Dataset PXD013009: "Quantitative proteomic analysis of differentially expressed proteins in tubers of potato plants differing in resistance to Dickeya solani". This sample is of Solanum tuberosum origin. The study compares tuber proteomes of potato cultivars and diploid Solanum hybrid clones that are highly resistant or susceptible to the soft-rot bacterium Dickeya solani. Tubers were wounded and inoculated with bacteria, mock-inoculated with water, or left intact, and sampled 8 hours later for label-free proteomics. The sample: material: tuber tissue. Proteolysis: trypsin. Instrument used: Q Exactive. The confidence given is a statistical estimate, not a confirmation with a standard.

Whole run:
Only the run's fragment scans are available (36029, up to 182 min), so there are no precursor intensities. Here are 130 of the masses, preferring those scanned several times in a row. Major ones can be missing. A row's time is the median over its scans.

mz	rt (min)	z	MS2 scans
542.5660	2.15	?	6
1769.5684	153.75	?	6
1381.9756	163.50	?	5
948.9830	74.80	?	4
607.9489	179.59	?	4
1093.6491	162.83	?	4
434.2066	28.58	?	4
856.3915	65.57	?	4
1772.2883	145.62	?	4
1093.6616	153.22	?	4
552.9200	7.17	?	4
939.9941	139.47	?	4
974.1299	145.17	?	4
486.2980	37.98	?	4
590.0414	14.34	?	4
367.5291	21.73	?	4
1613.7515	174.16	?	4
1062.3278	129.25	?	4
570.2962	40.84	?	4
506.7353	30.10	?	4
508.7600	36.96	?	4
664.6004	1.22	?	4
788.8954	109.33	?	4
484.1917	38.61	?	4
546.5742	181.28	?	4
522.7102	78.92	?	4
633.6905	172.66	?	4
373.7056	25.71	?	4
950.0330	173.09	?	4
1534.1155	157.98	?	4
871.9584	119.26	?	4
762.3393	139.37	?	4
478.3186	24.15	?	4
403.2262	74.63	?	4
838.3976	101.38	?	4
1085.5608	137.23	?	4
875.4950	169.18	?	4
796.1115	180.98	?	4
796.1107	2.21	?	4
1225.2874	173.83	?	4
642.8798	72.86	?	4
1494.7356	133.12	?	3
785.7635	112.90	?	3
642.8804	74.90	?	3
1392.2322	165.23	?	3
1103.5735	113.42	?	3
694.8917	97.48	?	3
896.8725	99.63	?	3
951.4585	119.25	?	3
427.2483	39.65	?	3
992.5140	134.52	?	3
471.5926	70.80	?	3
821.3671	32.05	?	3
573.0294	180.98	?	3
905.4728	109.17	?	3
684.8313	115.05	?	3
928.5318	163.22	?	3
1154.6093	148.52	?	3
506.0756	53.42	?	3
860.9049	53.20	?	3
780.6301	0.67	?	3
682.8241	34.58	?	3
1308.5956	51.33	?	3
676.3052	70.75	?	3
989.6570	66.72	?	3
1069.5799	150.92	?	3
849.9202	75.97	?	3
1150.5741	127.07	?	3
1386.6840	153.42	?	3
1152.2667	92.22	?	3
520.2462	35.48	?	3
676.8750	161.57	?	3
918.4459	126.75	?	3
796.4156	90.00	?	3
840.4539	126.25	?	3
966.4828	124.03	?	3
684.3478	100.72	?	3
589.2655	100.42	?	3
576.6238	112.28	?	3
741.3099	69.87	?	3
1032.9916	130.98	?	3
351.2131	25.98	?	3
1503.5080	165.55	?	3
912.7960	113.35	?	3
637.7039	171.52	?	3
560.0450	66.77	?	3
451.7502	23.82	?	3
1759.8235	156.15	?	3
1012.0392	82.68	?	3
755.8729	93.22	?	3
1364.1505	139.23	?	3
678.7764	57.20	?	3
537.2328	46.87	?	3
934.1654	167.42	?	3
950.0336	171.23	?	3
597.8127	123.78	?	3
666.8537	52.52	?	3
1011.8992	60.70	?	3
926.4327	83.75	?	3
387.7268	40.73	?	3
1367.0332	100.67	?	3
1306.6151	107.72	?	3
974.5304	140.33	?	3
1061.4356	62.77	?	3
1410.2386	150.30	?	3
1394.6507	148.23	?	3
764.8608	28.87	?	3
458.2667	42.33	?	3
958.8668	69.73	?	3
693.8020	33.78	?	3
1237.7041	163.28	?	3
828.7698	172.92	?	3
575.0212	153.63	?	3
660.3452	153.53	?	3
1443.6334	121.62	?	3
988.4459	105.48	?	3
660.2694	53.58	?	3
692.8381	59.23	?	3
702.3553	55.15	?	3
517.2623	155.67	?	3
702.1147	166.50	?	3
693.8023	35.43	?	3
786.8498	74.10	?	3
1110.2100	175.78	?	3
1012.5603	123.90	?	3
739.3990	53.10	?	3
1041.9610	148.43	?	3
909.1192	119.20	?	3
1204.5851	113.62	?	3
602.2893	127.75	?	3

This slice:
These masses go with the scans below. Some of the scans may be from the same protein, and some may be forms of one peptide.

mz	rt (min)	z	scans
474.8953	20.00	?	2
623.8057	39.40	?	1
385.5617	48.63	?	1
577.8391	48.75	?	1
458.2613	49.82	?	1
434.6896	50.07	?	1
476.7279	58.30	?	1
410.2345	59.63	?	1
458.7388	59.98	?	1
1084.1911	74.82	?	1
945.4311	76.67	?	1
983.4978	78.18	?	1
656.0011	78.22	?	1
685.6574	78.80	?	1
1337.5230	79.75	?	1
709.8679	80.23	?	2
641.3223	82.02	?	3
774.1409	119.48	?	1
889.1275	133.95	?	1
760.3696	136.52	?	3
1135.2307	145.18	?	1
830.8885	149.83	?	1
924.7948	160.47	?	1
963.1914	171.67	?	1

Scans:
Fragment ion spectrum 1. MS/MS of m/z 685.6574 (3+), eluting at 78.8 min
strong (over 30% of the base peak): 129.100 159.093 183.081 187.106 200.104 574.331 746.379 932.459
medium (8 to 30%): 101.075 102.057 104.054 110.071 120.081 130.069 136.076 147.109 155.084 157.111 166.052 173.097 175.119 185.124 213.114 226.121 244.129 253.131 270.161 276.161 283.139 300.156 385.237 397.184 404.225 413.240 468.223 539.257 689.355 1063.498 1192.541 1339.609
Top candidate: AQTATDKFEMWGDGLQTR - 99%
Protein: a variant or close relative of NAD-dependent epimerase/dehydratase domain-containing protein (KY290_038494, A0ABQ7U0I4)
Peaks accounted for:
m/z 175.119: y1
m/z 404.225: y3
m/z 574.331: y5
m/z 689.355: y6
m/z 746.379: y7
m/z 932.459: y8
m/z 1063.498: y9
m/z 1192.541: y10
m/z 1339.609: y11
m/z 200.104: b2
m/z 283.139: b3-H2O
m/z 244.129: int(DK)
m/z 104.054: imm(M)
m/z 120.081: imm(F)
m/z 159.093: imm(W)

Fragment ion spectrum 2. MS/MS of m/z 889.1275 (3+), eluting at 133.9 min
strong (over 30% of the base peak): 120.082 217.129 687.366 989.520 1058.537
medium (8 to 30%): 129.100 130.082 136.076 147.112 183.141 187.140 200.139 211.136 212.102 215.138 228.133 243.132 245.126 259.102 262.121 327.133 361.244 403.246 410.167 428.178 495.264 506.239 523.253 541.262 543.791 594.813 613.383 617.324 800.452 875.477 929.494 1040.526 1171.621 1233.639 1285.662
Top candidate: FVRPIFDNPFFNIEELPNDTIK - 99%
Protein: Alpha/beta hydrolase fold-3 domain-containing protein (KY290_010089, A0ABQ7VZJ2)
Peaks accounted for:
m/z 147.112: y1
m/z 361.244: y3
m/z 687.366: y6
m/z 800.452: y7
m/z 929.494: y8
m/z 1058.537: y9
m/z 1171.621: y10
m/z 1285.662: y11
m/z 403.246: b3
m/z 613.383: b5
m/z 875.477: b7
m/z 989.520: b8
m/z 495.264: b8++
m/z 543.791: b9++
m/z 1233.639: b10
m/z 617.324: b10++
m/z 1040.526: y9-H2O
m/z 200.139: int(NI-CO)
m/z 212.102: int(NP)
m/z 215.138: int(TI)
m/z 228.133: int(NI)
m/z 243.132: int(IE)
m/z 262.121: int(FN)
m/z 327.133: int(DNP)
m/z 428.178: int(PNDT)
m/z 506.239: int(NPFF)
m/z 541.262: int(PNDTI)
m/z 120.082: imm(F)

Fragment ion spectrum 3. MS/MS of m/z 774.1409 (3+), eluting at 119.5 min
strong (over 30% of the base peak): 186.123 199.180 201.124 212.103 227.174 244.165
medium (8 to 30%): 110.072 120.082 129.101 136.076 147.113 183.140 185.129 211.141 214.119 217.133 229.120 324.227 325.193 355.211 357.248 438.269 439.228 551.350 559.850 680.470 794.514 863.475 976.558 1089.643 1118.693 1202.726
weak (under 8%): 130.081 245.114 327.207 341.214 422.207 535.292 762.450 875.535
Top candidate: LLAGVTIAHGGVLPNINPILLPK - 90%
Protein: Histone H2A (LOC102587010, M1AHQ0)
Peaks accounted for:
m/z 147.113: y1
m/z 244.165: y2
m/z 357.248: y3
m/z 680.470: y6
m/z 794.514: y7
m/z 1118.693: y10
m/z 559.850: y10++
m/z 227.174: b2
m/z 1089.643: b12
m/z 1202.726: b13
m/z 129.101: y1-H2O
m/z 199.180: a2
m/z 185.129: int(LA)
m/z 201.124: int(VT)
m/z 212.103: int(PN)
m/z 214.119: int(GGV)
m/z 324.227: int(PIL)
m/z 438.269: int(LPNI)
m/z 439.228: int(PNIN)
m/z 110.072: imm(H)

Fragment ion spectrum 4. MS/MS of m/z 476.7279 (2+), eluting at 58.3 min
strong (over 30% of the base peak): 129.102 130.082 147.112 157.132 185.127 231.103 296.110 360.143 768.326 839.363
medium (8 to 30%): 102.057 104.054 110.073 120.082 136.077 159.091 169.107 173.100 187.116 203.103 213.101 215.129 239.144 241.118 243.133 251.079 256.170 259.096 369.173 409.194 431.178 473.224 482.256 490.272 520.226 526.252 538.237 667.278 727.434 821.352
Top candidate: LATEELC[+45.9877]K - 99%
Protein: NAD-dependent epimerase/dehydratase domain-containing protein (KY290_038494, A0ABQ7U0I4)
Peaks accounted for:
m/z 147.112: y1
m/z 296.110: y2
m/z 409.194: y3
m/z 538.237: y4
m/z 667.278: y5
m/z 768.326: y6
m/z 839.363: y7
m/z 185.127: b2
m/z 129.102: y1-H2O
m/z 520.226: y4-H2O
m/z 821.352: y7-H2O
m/z 526.252: b5-H2O
m/z 157.132: a2
m/z 243.133: int(EL)
m/z 360.143: int(TEE)
m/z 431.178: int(ATEE)
m/z 473.224: int(TEEL)

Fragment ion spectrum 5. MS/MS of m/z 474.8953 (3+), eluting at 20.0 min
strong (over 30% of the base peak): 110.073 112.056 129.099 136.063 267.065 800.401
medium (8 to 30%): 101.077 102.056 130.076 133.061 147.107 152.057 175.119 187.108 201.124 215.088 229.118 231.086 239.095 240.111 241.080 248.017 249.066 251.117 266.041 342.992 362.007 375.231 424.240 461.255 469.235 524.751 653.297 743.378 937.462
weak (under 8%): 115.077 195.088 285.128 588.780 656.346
Top candidate: VEEQHGSSGHSLR - 99%
Protein: AP-4 complex subunit epsilon (KY290_035350, A0ABQ7U7P8)
Peaks accounted for:
m/z 175.119: y1
m/z 375.231: y3
m/z 656.346: y6
m/z 743.378: y7
m/z 800.401: y8
m/z 937.462: y9
m/z 469.235: y9++
m/z 229.118: b2
m/z 524.751: y10-NH3++
m/z 588.780: y11-H2O++
m/z 653.297: y12-H2O++
m/z 201.124: a2
m/z 102.056: imm(E)
m/z 110.073: imm(H)

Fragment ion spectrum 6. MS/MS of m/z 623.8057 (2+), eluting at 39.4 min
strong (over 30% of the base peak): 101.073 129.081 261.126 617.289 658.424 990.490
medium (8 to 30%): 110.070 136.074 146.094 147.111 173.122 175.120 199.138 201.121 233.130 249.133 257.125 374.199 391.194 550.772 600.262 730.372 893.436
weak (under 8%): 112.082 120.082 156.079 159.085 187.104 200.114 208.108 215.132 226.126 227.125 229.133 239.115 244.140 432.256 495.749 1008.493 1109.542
Top candidate: GAQPYIPESER - 99%
Protein: AP-4 complex subunit epsilon (KY290_035350, A0ABQ7U7P8)
Peaks accounted for:
m/z 175.120: y1
m/z 391.194: y3
m/z 617.289: y5
m/z 730.372: y6
m/z 893.436: y7
m/z 990.490: y8
m/z 495.749: y8++
m/z 257.125: b3
m/z 600.262: y5-NH3
m/z 550.772: y9-H2O++
m/z 239.115: b3-H2O
m/z 101.073: a2
m/z 229.133: a3
m/z 233.130: int(PY-CO)
m/z 261.126: int(PY)
m/z 136.074: imm(Y)

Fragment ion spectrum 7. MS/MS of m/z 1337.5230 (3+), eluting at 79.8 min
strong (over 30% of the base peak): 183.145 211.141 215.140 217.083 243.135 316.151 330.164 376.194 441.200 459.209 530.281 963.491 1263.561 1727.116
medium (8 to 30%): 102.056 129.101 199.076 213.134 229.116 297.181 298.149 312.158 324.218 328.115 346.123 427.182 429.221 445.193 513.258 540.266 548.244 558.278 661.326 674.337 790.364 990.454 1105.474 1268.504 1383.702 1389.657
Top candidate: LESEVPIIEDEEDDDDDDDDEKDDDDAEELGDGSGR - 90%
Protein: NAC-A/B domain-containing protein (KY290_006113, A0ABQ7WHG9)
Peaks accounted for:
m/z 376.194: y4
m/z 548.244: y6
m/z 661.326: y7
m/z 790.364: y8
m/z 990.454: y10
m/z 1105.474: y11
m/z 243.135: b2
m/z 330.164: b3
m/z 459.209: b4
m/z 558.278: b5
m/z 312.158: b3-H2O
m/z 441.200: b4-H2O
m/z 540.266: b5-H2O
m/z 215.140: a2
m/z 530.281: a5
m/z 217.083: int(ES)
m/z 229.116: int(EV)
m/z 316.151: int(SEV)
m/z 328.115: int(ESE-H2O)
m/z 346.123: int(ESE)
m/z 445.193: int(ESEV)
m/z 102.056: imm(E)

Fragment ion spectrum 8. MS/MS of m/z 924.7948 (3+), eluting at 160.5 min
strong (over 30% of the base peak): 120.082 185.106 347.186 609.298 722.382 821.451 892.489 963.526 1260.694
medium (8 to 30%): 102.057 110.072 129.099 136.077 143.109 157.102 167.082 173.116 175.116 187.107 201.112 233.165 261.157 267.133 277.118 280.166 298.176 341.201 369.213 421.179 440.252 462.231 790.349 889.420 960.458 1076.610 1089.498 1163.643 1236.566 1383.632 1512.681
Top candidate: LFGDGYHVAEFFEPSLAAVLFDATR - 99%
Protein: Alpha/beta hydrolase fold-3 domain-containing protein (KY290_010089, A0ABQ7VZJ2)
Peaks accounted for:
m/z 462.231: y4
m/z 609.298: y5
m/z 722.382: y6
m/z 821.451: y7
m/z 892.489: y8
m/z 963.526: y9
m/z 1076.610: y10
m/z 1163.643: y11
m/z 1260.694: y12
m/z 261.157: b2
m/z 790.349: b7
m/z 889.420: b8
m/z 960.458: b9
m/z 1089.498: b10
m/z 1236.566: b11
m/z 1383.632: b12
m/z 1512.681: b13
m/z 233.165: a2
m/z 277.118: int(EF)
m/z 280.166: int(PSL-H2O)
m/z 298.176: int(PSL)
m/z 369.213: int(PSLA)
m/z 440.252: int(PSLAA)
m/z 102.057: imm(E)
m/z 110.072: imm(H)
m/z 120.082: imm(F)
m/z 136.077: imm(Y)

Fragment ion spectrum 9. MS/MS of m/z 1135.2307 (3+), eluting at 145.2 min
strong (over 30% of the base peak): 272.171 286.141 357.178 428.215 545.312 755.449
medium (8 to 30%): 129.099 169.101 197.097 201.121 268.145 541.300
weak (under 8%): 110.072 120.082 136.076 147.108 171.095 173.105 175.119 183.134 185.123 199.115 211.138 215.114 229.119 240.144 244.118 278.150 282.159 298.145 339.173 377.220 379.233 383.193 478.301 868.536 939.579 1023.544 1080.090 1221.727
Top candidate: ATAAAIPTTTVQTFENDM[+15.9949]PTDGGSAAIPLPAVMK - 60%; alternatively anything else - 40%
Protein: Large ribosomal subunit protein uL4 C-terminal domain-containing protein (KY290_005702, A0ABQ7WEX3), if the peptide is right
Peaks accounted for:
m/z 278.150: y2
m/z 377.220: y3
m/z 545.312: y5
m/z 755.449: y7
m/z 868.536: y8
m/z 939.579: y9
m/z 120.082: imm(F)

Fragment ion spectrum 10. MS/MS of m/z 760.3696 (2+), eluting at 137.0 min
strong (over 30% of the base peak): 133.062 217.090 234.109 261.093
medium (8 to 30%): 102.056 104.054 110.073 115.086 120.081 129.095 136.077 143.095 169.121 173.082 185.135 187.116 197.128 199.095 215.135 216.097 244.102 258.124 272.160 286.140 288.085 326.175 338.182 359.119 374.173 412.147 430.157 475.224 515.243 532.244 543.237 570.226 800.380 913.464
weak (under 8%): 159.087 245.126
Top candidate: AADGDIVSAIMEITN - 90%
Protein: NAC-A/B domain-containing protein (KY290_006113, A0ABQ7WHG9)
Peaks accounted for:
m/z 133.062: y1
m/z 234.109: y2
m/z 430.157: b5
m/z 543.237: b6
m/z 800.380: b9
m/z 913.464: b10
m/z 216.097: y2-H2O
m/z 412.147: b5-H2O
m/z 115.086: a2
m/z 515.243: a6
m/z 261.093: int(ME)
m/z 272.160: int(SAI)
m/z 286.140: int(GDI)
m/z 288.085: int(DGD)
m/z 359.119: int(ADGD)
m/z 374.173: int(IME)
m/z 475.224: int(MEIT)
m/z 102.056: imm(E)
m/z 104.054: imm(M)

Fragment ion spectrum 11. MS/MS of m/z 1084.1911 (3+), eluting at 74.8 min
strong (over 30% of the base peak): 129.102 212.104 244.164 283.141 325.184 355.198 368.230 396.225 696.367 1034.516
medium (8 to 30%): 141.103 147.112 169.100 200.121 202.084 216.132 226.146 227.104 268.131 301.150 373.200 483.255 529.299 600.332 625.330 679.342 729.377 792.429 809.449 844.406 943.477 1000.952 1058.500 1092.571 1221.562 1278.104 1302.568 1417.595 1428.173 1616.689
Top candidate: APNLSNVISKPEPSTVAQDDEDVDEAGVEPK - 99%
Protein: NAC-A/B domain-containing protein (KY290_006113, A0ABQ7WHG9)
Peaks accounted for:
m/z 147.112: y1
m/z 244.164: y2
m/z 529.299: y5
m/z 600.332: y6
m/z 729.377: y7
m/z 844.406: y8
m/z 943.477: y9
m/z 1058.500: y10
m/z 1302.568: y12
m/z 1417.595: y13
m/z 1616.689: y15
m/z 1000.952: y19++
m/z 1221.562: y23++
m/z 1278.104: y24++
m/z 1428.173: y27++
m/z 169.100: b2
m/z 283.141: b3
m/z 396.225: b4
m/z 483.255: b5
m/z 696.367: b7
m/z 809.449: b8
m/z 129.102: y1-H2O
m/z 355.198: y3-H2O
m/z 679.342: b7-NH3
m/z 792.429: b8-NH3
m/z 141.103: a2
m/z 368.230: a4
m/z 202.084: int(SN)
m/z 212.104: int(PN)
m/z 227.104: int(PE)
m/z 301.150: int(SNV)
m/z 325.184: int(PNL)
m/z 625.330: int(PNLSNV)

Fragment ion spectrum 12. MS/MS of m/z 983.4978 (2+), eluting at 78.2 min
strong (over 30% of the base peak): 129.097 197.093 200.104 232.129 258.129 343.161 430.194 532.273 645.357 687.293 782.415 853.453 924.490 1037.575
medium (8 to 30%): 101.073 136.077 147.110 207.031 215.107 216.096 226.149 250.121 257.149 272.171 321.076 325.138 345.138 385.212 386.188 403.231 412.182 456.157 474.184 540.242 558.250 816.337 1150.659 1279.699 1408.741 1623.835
Top candidate: [+42.0106]-TAQSQEELLAAHLEQQK - 70%; alternatively [+42.0106]-TAQSQEEILAAHLEQQK - 30%
The sequence fits with Ile and with Leu.
Protein: NAC-A/B domain-containing protein (KY290_006113, A0ABQ7WHG9)
Peaks accounted for (first sequence):
m/z 403.231: y3
m/z 532.273: y4
m/z 645.357: y5
m/z 782.415: y6
m/z 853.453: y7
m/z 924.490: y8
m/z 1037.575: y9
m/z 1150.659: y10
m/z 1279.699: y11
m/z 1408.741: y12
m/z 1623.835: y14
m/z 343.161: b3
m/z 430.194: b4
m/z 558.250: b5
m/z 687.293: b6
m/z 816.337: b7
m/z 197.093: b2-H2O
m/z 412.182: b4-H2O
m/z 540.242: b5-H2O
m/z 200.104: int(AQ)
m/z 216.096: int(QS)
m/z 345.138: int(SQE)
m/z 474.184: int(SQEE)

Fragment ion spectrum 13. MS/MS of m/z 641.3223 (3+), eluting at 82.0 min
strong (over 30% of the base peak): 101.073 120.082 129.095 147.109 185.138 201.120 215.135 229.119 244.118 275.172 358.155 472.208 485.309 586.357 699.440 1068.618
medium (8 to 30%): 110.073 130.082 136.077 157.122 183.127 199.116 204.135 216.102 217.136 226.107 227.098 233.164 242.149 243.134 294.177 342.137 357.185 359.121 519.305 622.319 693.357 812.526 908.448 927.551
Top candidate: IEDLSSQLQSQAAEQFK - 90%
Protein: NAC-A/B domain-containing protein (KY290_006113, A0ABQ7WHG9)
Peaks accounted for:
m/z 294.177: y2
m/z 622.319: y5
m/z 693.357: y6
m/z 908.448: y8
m/z 243.134: b2
m/z 215.135: a2
m/z 120.082: imm(F)

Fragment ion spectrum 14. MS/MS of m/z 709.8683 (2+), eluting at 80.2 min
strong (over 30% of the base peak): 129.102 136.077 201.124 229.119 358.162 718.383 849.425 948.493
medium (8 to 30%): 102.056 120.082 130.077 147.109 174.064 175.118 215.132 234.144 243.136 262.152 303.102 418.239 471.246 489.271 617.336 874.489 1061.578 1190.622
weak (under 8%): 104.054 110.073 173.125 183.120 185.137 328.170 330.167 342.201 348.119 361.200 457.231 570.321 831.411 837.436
Top candidate: DIELVMTQAGVSR - 99%
Protein: NAC-A/B domain-containing protein (KY290_006113, A0ABQ7WHG9)
Peaks accounted for:
m/z 175.118: y1
m/z 262.152: y2
m/z 418.239: y4
m/z 617.336: y6
m/z 718.383: y7
m/z 849.425: y8
m/z 948.493: y9
m/z 1061.578: y10
m/z 1190.622: y11
m/z 229.119: b2
m/z 358.162: b3
m/z 471.246: b4
m/z 570.321: b5
m/z 831.411: y8-H2O
m/z 201.124: a2
m/z 330.167: a3
m/z 243.136: int(IE)
m/z 342.201: int(ELV)
m/z 102.056: imm(E)
m/z 104.054: imm(M)

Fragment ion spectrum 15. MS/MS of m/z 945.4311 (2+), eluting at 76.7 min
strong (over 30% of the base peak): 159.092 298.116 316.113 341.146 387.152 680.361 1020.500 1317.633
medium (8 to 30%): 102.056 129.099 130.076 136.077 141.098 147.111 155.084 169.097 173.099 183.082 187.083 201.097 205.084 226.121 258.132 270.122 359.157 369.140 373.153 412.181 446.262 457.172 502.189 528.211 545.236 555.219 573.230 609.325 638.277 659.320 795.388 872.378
Top candidate: EADAWPAEPQDAYGLEK - 99%
Protein: a variant or close relative of NAD-dependent epimerase/dehydratase domain-containing protein (KY290_038494, A0ABQ7U0I4)
Peaks accounted for:
m/z 147.111: y1
m/z 446.262: y4
m/z 609.325: y5
m/z 680.361: y6
m/z 795.388: y7
m/z 1020.500: y9
m/z 1317.633: y12
m/z 659.320: y12++
m/z 316.113: b3
m/z 387.152: b4
m/z 573.230: b5
m/z 369.140: b4-H2O
m/z 555.219: b5-H2O
m/z 102.056: a1
m/z 359.157: a4
m/z 545.236: a5
m/z 169.097: int(PA)
m/z 226.121: int(PQ)
m/z 341.146: int(PQD)
m/z 373.153: int(DAW)
m/z 412.181: int(PQDA)
m/z 638.277: int(PAEPQD)
m/z 136.077: imm(Y)
m/z 159.092: imm(W)

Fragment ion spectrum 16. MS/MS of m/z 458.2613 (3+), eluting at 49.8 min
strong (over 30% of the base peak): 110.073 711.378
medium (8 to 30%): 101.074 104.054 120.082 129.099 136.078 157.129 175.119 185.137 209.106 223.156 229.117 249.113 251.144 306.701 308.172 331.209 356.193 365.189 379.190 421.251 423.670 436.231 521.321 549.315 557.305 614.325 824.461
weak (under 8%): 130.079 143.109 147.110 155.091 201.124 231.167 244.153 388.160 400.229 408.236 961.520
Top candidate: LAVQHIPGPEGVR - 99%
Protein: a variant or close relative of NAD-dependent epimerase/dehydratase domain-containing protein (KY290_038494, A0ABQ7U0I4)
Peaks accounted for:
m/z 175.119: y1
m/z 331.209: y3
m/z 557.305: y5
m/z 614.325: y6
m/z 711.378: y7
m/z 356.193: y7++
m/z 824.461: y8
m/z 961.520: y9
m/z 549.315: b5
m/z 400.229: b8-NH3++
m/z 521.321: a5
m/z 436.231: int(AVQH)
m/z 110.073: imm(H)

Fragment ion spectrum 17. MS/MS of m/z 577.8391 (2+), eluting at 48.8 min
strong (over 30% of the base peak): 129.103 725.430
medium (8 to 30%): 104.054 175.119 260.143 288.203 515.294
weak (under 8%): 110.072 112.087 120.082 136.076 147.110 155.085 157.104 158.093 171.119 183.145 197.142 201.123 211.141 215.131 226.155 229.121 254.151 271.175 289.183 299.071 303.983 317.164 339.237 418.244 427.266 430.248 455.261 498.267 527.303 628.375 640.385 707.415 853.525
Top candidate: LGMKPIPGVSR - 99%
Protein: NAC-A/B domain-containing protein (KY290_006113, A0ABQ7WHG9)
Peaks accounted for:
m/z 175.119: y1
m/z 418.244: y4
m/z 515.294: y5
m/z 628.375: y6
m/z 725.430: y7
m/z 853.525: y8
m/z 427.266: y8++
m/z 430.248: b4
m/z 527.303: b5
m/z 640.385: b6
m/z 158.093: y1-NH3
m/z 498.267: y5-NH3
m/z 707.415: y7-H2O
m/z 226.155: int(KP)
m/z 254.151: int(PGV)
m/z 260.143: int(MK)
m/z 317.164: int(GMK)
m/z 339.237: int(KPI)
m/z 104.054: imm(M)
m/z 112.087: imm(R-NH3)

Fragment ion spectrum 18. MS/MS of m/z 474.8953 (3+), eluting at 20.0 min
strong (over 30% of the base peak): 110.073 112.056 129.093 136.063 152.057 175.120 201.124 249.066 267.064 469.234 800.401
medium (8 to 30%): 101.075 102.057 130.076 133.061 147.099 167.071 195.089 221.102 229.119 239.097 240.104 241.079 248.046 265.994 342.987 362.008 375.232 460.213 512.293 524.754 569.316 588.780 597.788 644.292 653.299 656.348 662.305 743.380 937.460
Same precursor as scan 5 and at about the same time. Recurring here: scan 5's b2, y1, y3, y6, y7, y8, y9 and y9++.
Top candidate: VEEQHGSSGHSLR - 99%
Protein: AP-4 complex subunit epsilon (KY290_035350, A0ABQ7U7P8)
Peaks accounted for:
m/z 175.120: y1
m/z 375.232: y3
m/z 512.293: y4
m/z 569.316: y5
m/z 656.348: y6
m/z 743.380: y7
m/z 800.401: y8
m/z 937.460: y9
m/z 469.234: y9++
m/z 597.788: y11++
m/z 662.305: y12++
m/z 229.119: b2
m/z 524.754: y10-NH3++
m/z 588.780: y11-H2O++
m/z 653.299: y12-H2O++
m/z 201.124: a2
m/z 195.089: int(HG)
m/z 110.073: imm(H)

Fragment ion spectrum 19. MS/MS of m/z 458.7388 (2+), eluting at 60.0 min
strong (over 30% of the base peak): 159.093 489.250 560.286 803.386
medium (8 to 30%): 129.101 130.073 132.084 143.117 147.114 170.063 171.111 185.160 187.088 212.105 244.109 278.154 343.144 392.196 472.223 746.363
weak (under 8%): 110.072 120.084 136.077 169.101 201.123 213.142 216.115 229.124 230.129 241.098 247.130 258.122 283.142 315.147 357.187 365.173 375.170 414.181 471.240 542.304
Top candidate: LGWAPNMK - 99%
Protein: NAD-dependent epimerase/dehydratase domain-containing protein (KY290_038494, A0ABQ7U0I4)
Peaks accounted for:
m/z 147.114: y1
m/z 278.154: y2
m/z 392.196: y3
m/z 489.250: y4
m/z 560.286: y5
m/z 746.363: y6
m/z 803.386: y7
m/z 171.111: b2
m/z 357.187: b3
m/z 129.101: y1-H2O
m/z 375.170: y3-NH3
m/z 471.240: y4-H2O
m/z 472.223: y4-NH3
m/z 365.173: y6-NH3++
m/z 143.117: a2
m/z 212.105: int(PN)
m/z 216.115: int(GW-CO)
m/z 230.129: int(WA-CO)
m/z 244.109: int(GW)
m/z 258.122: int(WA)
m/z 283.142: int(APN)
m/z 315.147: int(GWA)
m/z 343.144: int(PNM)
m/z 414.181: int(APNM)
m/z 159.093: imm(W)

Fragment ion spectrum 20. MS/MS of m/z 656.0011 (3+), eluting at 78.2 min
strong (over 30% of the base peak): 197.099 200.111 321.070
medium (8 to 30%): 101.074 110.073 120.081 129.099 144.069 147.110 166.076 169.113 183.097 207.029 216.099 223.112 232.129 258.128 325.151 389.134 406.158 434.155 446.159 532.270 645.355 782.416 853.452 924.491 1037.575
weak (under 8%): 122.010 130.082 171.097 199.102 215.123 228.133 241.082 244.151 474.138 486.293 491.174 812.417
Top candidate: [+42.0106]-TAQSQEELLAAHLEQQK - 70%; alternatively [+42.0106]-TAQSQEEILAAHLEQQK - 30%
The sequence fits with Ile and with Leu.
Protein: NAC-A/B domain-containing protein (KY290_006113, A0ABQ7WHG9)
Peaks accounted for (first sequence):
m/z 147.110: y1
m/z 532.270: y4
m/z 645.355: y5
m/z 782.416: y6
m/z 853.452: y7
m/z 924.491: y8
m/z 1037.575: y9
m/z 812.417: y14++
m/z 258.128: y4-NH3++
m/z 325.151: b3-H2O
m/z 110.073: imm(H)

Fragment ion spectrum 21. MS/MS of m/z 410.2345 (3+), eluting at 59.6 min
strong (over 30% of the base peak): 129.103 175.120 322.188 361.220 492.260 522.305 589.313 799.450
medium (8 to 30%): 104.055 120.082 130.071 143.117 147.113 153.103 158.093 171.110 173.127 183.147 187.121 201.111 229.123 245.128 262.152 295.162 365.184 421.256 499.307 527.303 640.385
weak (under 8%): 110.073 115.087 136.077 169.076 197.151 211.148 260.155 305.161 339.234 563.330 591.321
Top candidate: LGMKPIPMVSR - 99%
Protein: a variant or close relative of NAC-A/B domain-containing protein (KY290_006113, A0ABQ7WHG9)
Peaks accounted for:
m/z 175.120: y1
m/z 262.152: y2
m/z 361.220: y3
m/z 492.260: y4
m/z 589.313: y5
m/z 295.162: y5++
m/z 799.450: y7
m/z 171.110: b2
m/z 527.303: b5
m/z 640.385: b6
m/z 158.093: y1-NH3
m/z 245.128: y2-NH3
m/z 153.103: b2-H2O
m/z 143.117: a2
m/z 499.307: a5
m/z 104.055: imm(M)

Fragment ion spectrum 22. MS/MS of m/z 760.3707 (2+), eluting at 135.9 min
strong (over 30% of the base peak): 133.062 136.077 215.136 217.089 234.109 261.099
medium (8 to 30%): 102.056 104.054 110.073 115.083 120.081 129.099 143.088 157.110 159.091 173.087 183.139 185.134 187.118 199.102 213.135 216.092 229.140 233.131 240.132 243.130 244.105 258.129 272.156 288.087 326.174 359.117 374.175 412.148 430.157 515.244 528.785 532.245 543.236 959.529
Same precursor as scan 10. The peaks in common include scan 10's b5, b6, y1 and y2.
Top candidate: AADGDIVSAIMEITN - 90%
Protein: NAC-A/B domain-containing protein (KY290_006113, A0ABQ7WHG9)
Peaks accounted for:
m/z 133.062: y1
m/z 234.109: y2
m/z 430.157: b5
m/z 543.236: b6
m/z 412.148: b5-H2O
m/z 515.244: a6
m/z 359.117: int(ADGD)
m/z 374.175: int(IME)
m/z 102.056: imm(E)
m/z 104.054: imm(M)

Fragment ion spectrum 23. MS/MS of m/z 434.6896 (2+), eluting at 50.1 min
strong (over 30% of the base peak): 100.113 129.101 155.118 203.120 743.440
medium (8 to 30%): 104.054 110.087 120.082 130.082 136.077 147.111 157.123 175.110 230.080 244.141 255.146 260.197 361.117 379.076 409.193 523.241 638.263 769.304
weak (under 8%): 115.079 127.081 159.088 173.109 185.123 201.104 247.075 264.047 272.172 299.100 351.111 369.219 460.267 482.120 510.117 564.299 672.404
Top candidate: VMDNC[+45.9877]LK - 99%
Protein: NAD-dependent epimerase/dehydratase domain-containing protein (KY290_038494, A0ABQ7U0I4)
Peaks accounted for:
m/z 147.111: y1
m/z 260.197: y2
m/z 409.193: y3
m/z 523.241: y4
m/z 638.263: y5
m/z 769.304: y6
m/z 129.101: y1-H2O
m/z 203.120: a2
m/z 361.117: int(MDN)
m/z 379.076: int(DNC[+45.9877])
m/z 510.117: int(MDNC[+45.9877])
m/z 104.054: imm(M)

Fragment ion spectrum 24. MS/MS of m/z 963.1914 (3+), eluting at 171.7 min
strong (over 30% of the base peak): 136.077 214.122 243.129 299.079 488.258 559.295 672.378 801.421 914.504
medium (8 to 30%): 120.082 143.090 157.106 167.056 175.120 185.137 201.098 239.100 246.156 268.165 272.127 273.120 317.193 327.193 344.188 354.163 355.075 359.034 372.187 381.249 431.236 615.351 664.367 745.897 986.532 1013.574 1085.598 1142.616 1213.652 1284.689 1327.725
Top candidate: VGSGAPVYLAAVLEYLAAEVLELAGNAAR - 99%
Protein: Histone H2A (LOC102587010, M1AHQ0)
Peaks accounted for:
m/z 175.120: y1
m/z 246.156: y2
m/z 317.193: y3
m/z 431.236: y4
m/z 488.258: y5
m/z 559.295: y6
m/z 672.378: y7
m/z 801.421: y8
m/z 914.504: y9
m/z 1013.574: y10
m/z 1142.616: y11
m/z 1213.652: y12
m/z 1284.689: y13
m/z 372.187: b5
m/z 986.532: b11
m/z 1085.598: b12
m/z 1327.725: b14
m/z 268.165: int(APV)
m/z 273.120: int(GSGA)
m/z 615.351: int(PVYLAA)
m/z 136.077: imm(Y)

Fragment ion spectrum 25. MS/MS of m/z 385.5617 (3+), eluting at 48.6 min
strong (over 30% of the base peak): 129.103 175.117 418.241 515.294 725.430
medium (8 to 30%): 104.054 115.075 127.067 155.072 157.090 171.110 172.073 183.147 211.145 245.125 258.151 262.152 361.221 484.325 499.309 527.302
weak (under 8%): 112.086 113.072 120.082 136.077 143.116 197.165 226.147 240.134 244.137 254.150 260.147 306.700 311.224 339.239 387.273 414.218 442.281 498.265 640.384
Same neutral mass as scan 17, at another charge and at about the same time. The peaks in common include scan 17's b5, b6, y1, y4, y5 and y7.
Top candidate: LGMKPIPGVSR - 99%
Protein: NAC-A/B domain-containing protein (KY290_006113, A0ABQ7WHG9)
Peaks accounted for:
m/z 175.117: y1
m/z 262.152: y2
m/z 361.221: y3
m/z 418.241: y4
m/z 515.294: y5
m/z 258.151: y5++
m/z 725.430: y7
m/z 171.110: b2
m/z 527.302: b5
m/z 640.384: b6
m/z 245.125: y2-NH3
m/z 498.265: y5-NH3
m/z 143.116: a2
m/z 499.309: a5
m/z 211.145: int(PI)
m/z 254.150: int(PGV)
m/z 339.239: int(KPI)
m/z 414.218: int(GMKP)
m/z 104.054: imm(M)
m/z 112.086: imm(R-NH3)

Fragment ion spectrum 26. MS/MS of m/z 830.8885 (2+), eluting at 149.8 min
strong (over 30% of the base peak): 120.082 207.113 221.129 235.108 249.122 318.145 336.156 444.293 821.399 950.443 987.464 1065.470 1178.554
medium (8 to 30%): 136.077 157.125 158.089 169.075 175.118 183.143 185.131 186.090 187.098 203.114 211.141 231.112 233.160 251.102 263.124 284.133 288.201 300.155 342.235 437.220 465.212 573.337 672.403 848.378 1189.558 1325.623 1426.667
Top candidate: SFTFIDEC[+45.9877]VEGVLR - 99%
Protein: NAD-dependent epimerase/dehydratase domain-containing protein (KY290_038494, A0ABQ7U0I4)
Peaks accounted for:
m/z 175.118: y1
m/z 288.201: y2
m/z 444.293: y4
m/z 573.337: y5
m/z 672.403: y6
m/z 821.399: y7
m/z 950.443: y8
m/z 1065.470: y9
m/z 1178.554: y10
m/z 1325.623: y11
m/z 1426.667: y12
m/z 235.108: b2
m/z 336.156: b3
m/z 318.145: b3-H2O
m/z 465.212: b4-H2O
m/z 207.113: a2
m/z 221.129: int(FT-CO)
m/z 231.112: int(FT-H2O)
m/z 249.122: int(FT)
m/z 120.082: imm(F)

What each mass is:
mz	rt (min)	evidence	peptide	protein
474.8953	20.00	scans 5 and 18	VEEQHGSSGHSLR	AP-4 complex subunit epsilon (A0ABQ7U7P8)
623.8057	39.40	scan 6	GAQPYIPESER	AP-4 complex subunit epsilon (A0ABQ7U7P8)
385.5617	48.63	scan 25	LGMKPIPGVSR	NAC-A/B domain-containing protein (A0ABQ7WHG9)
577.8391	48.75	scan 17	LGMKPIPGVSR	NAC-A/B domain-containing protein (A0ABQ7WHG9)
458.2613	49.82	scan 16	LAVQHIPGPEGVR	a variant or close relative of NAD-dependent epimerase/dehydratase domain-containing protein (A0ABQ7U0I4)
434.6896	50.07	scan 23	VMDNC[+45.9877]LK	NAD-dependent epimerase/dehydratase domain-containing protein (A0ABQ7U0I4)
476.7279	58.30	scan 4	LATEELC[+45.9877]K	NAD-dependent epimerase/dehydratase domain-containing protein (A0ABQ7U0I4)
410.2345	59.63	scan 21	LGMKPIPMVSR	a variant or close relative of NAC-A/B domain-containing protein (A0ABQ7WHG9)
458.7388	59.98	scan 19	LGWAPNMK	NAD-dependent epimerase/dehydratase domain-containing protein (A0ABQ7U0I4)
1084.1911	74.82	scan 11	APNLSNVISKPEPSTVAQDDEDVDEAGVEPK	NAC-A/B domain-containing protein (A0ABQ7WHG9)
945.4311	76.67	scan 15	EADAWPAEPQDAYGLEK	a variant or close relative of NAD-dependent epimerase/dehydratase domain-containing protein (A0ABQ7U0I4)
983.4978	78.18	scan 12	[+42.0106]-TAQSQEELLAAHLEQQK (I or L uncertain)	NAC-A/B domain-containing protein (A0ABQ7WHG9)
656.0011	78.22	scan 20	[+42.0106]-TAQSQEELLAAHLEQQK (I or L uncertain)	NAC-A/B domain-containing protein (A0ABQ7WHG9)
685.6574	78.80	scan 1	AQTATDKFEMWGDGLQTR	a variant or close relative of NAD-dependent epimerase/dehydratase domain-containing protein (A0ABQ7U0I4)
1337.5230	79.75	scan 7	LESEVPIIEDEEDDDDDDDDEKDDDDAEELGDGSGR	NAC-A/B domain-containing protein (A0ABQ7WHG9)
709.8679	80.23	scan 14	DIELVMTQAGVSR	NAC-A/B domain-containing protein (A0ABQ7WHG9)
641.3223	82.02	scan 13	IEDLSSQLQSQAAEQFK	NAC-A/B domain-containing protein (A0ABQ7WHG9)
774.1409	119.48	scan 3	LLAGVTIAHGGVLPNINPILLPK	Histone H2A (M1AHQ0)
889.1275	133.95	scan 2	FVRPIFDNPFFNIEELPNDTIK	Alpha/beta hydrolase fold-3 domain-containing protein (A0ABQ7VZJ2)
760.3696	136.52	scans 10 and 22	AADGDIVSAIMEITN	NAC-A/B domain-containing protein (A0ABQ7WHG9)
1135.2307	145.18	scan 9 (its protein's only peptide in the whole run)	ATAAAIPTTTVQTFENDM[+15.9949]PTDGGSAAIPLPAVMK (uncertain)	Large ribosomal subunit protein uL4 C-terminal domain-containing protein (A0ABQ7WEX3), if the peptide is right (rests on one peptide)
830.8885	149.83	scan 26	SFTFIDEC[+45.9877]VEGVLR	NAD-dependent epimerase/dehydratase domain-containing protein (A0ABQ7U0I4)
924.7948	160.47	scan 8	LFGDGYHVAEFFEPSLAAVLFDATR	Alpha/beta hydrolase fold-3 domain-containing protein (A0ABQ7VZJ2)
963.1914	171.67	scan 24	VGSGAPVYLAAVLEYLAAEVLELAGNAAR	Histone H2A (M1AHQ0)

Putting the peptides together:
- Scans 1, 4, 15, 16, 19, 23 and 26: 7 peptides of NAD-dependent epimerase/dehydratase domain-containing protein (KY290_038494, A0ABQ7U0I4) or of its close relatives.
- Scans 2 and 8: 2 peptides of Alpha/beta hydrolase fold-3 domain-containing protein (KY290_010089, A0ABQ7VZJ2). These scans cover residues 6-27 and 295-319 of its 327 residues.
- Scans 3 and 24: 2 peptides of Histone H2A (LOC102587010, M1AHQ0). These scans cover residues 47-75 and 100-122 of its 145 residues.
- Scans 5, 6 and 18: 2 peptides of AP-4 complex subunit epsilon (KY290_035350, A0ABQ7U7P8). These scans cover residues 621-631 and 642-654 of its 968 residues.
- Scans 7, 10, 11, 12, 13, 14, 17, 20, 21, 22 and 25: 8 peptides of NAC-A/B domain-containing protein (KY290_006113, A0ABQ7WHG9) or of its close relatives.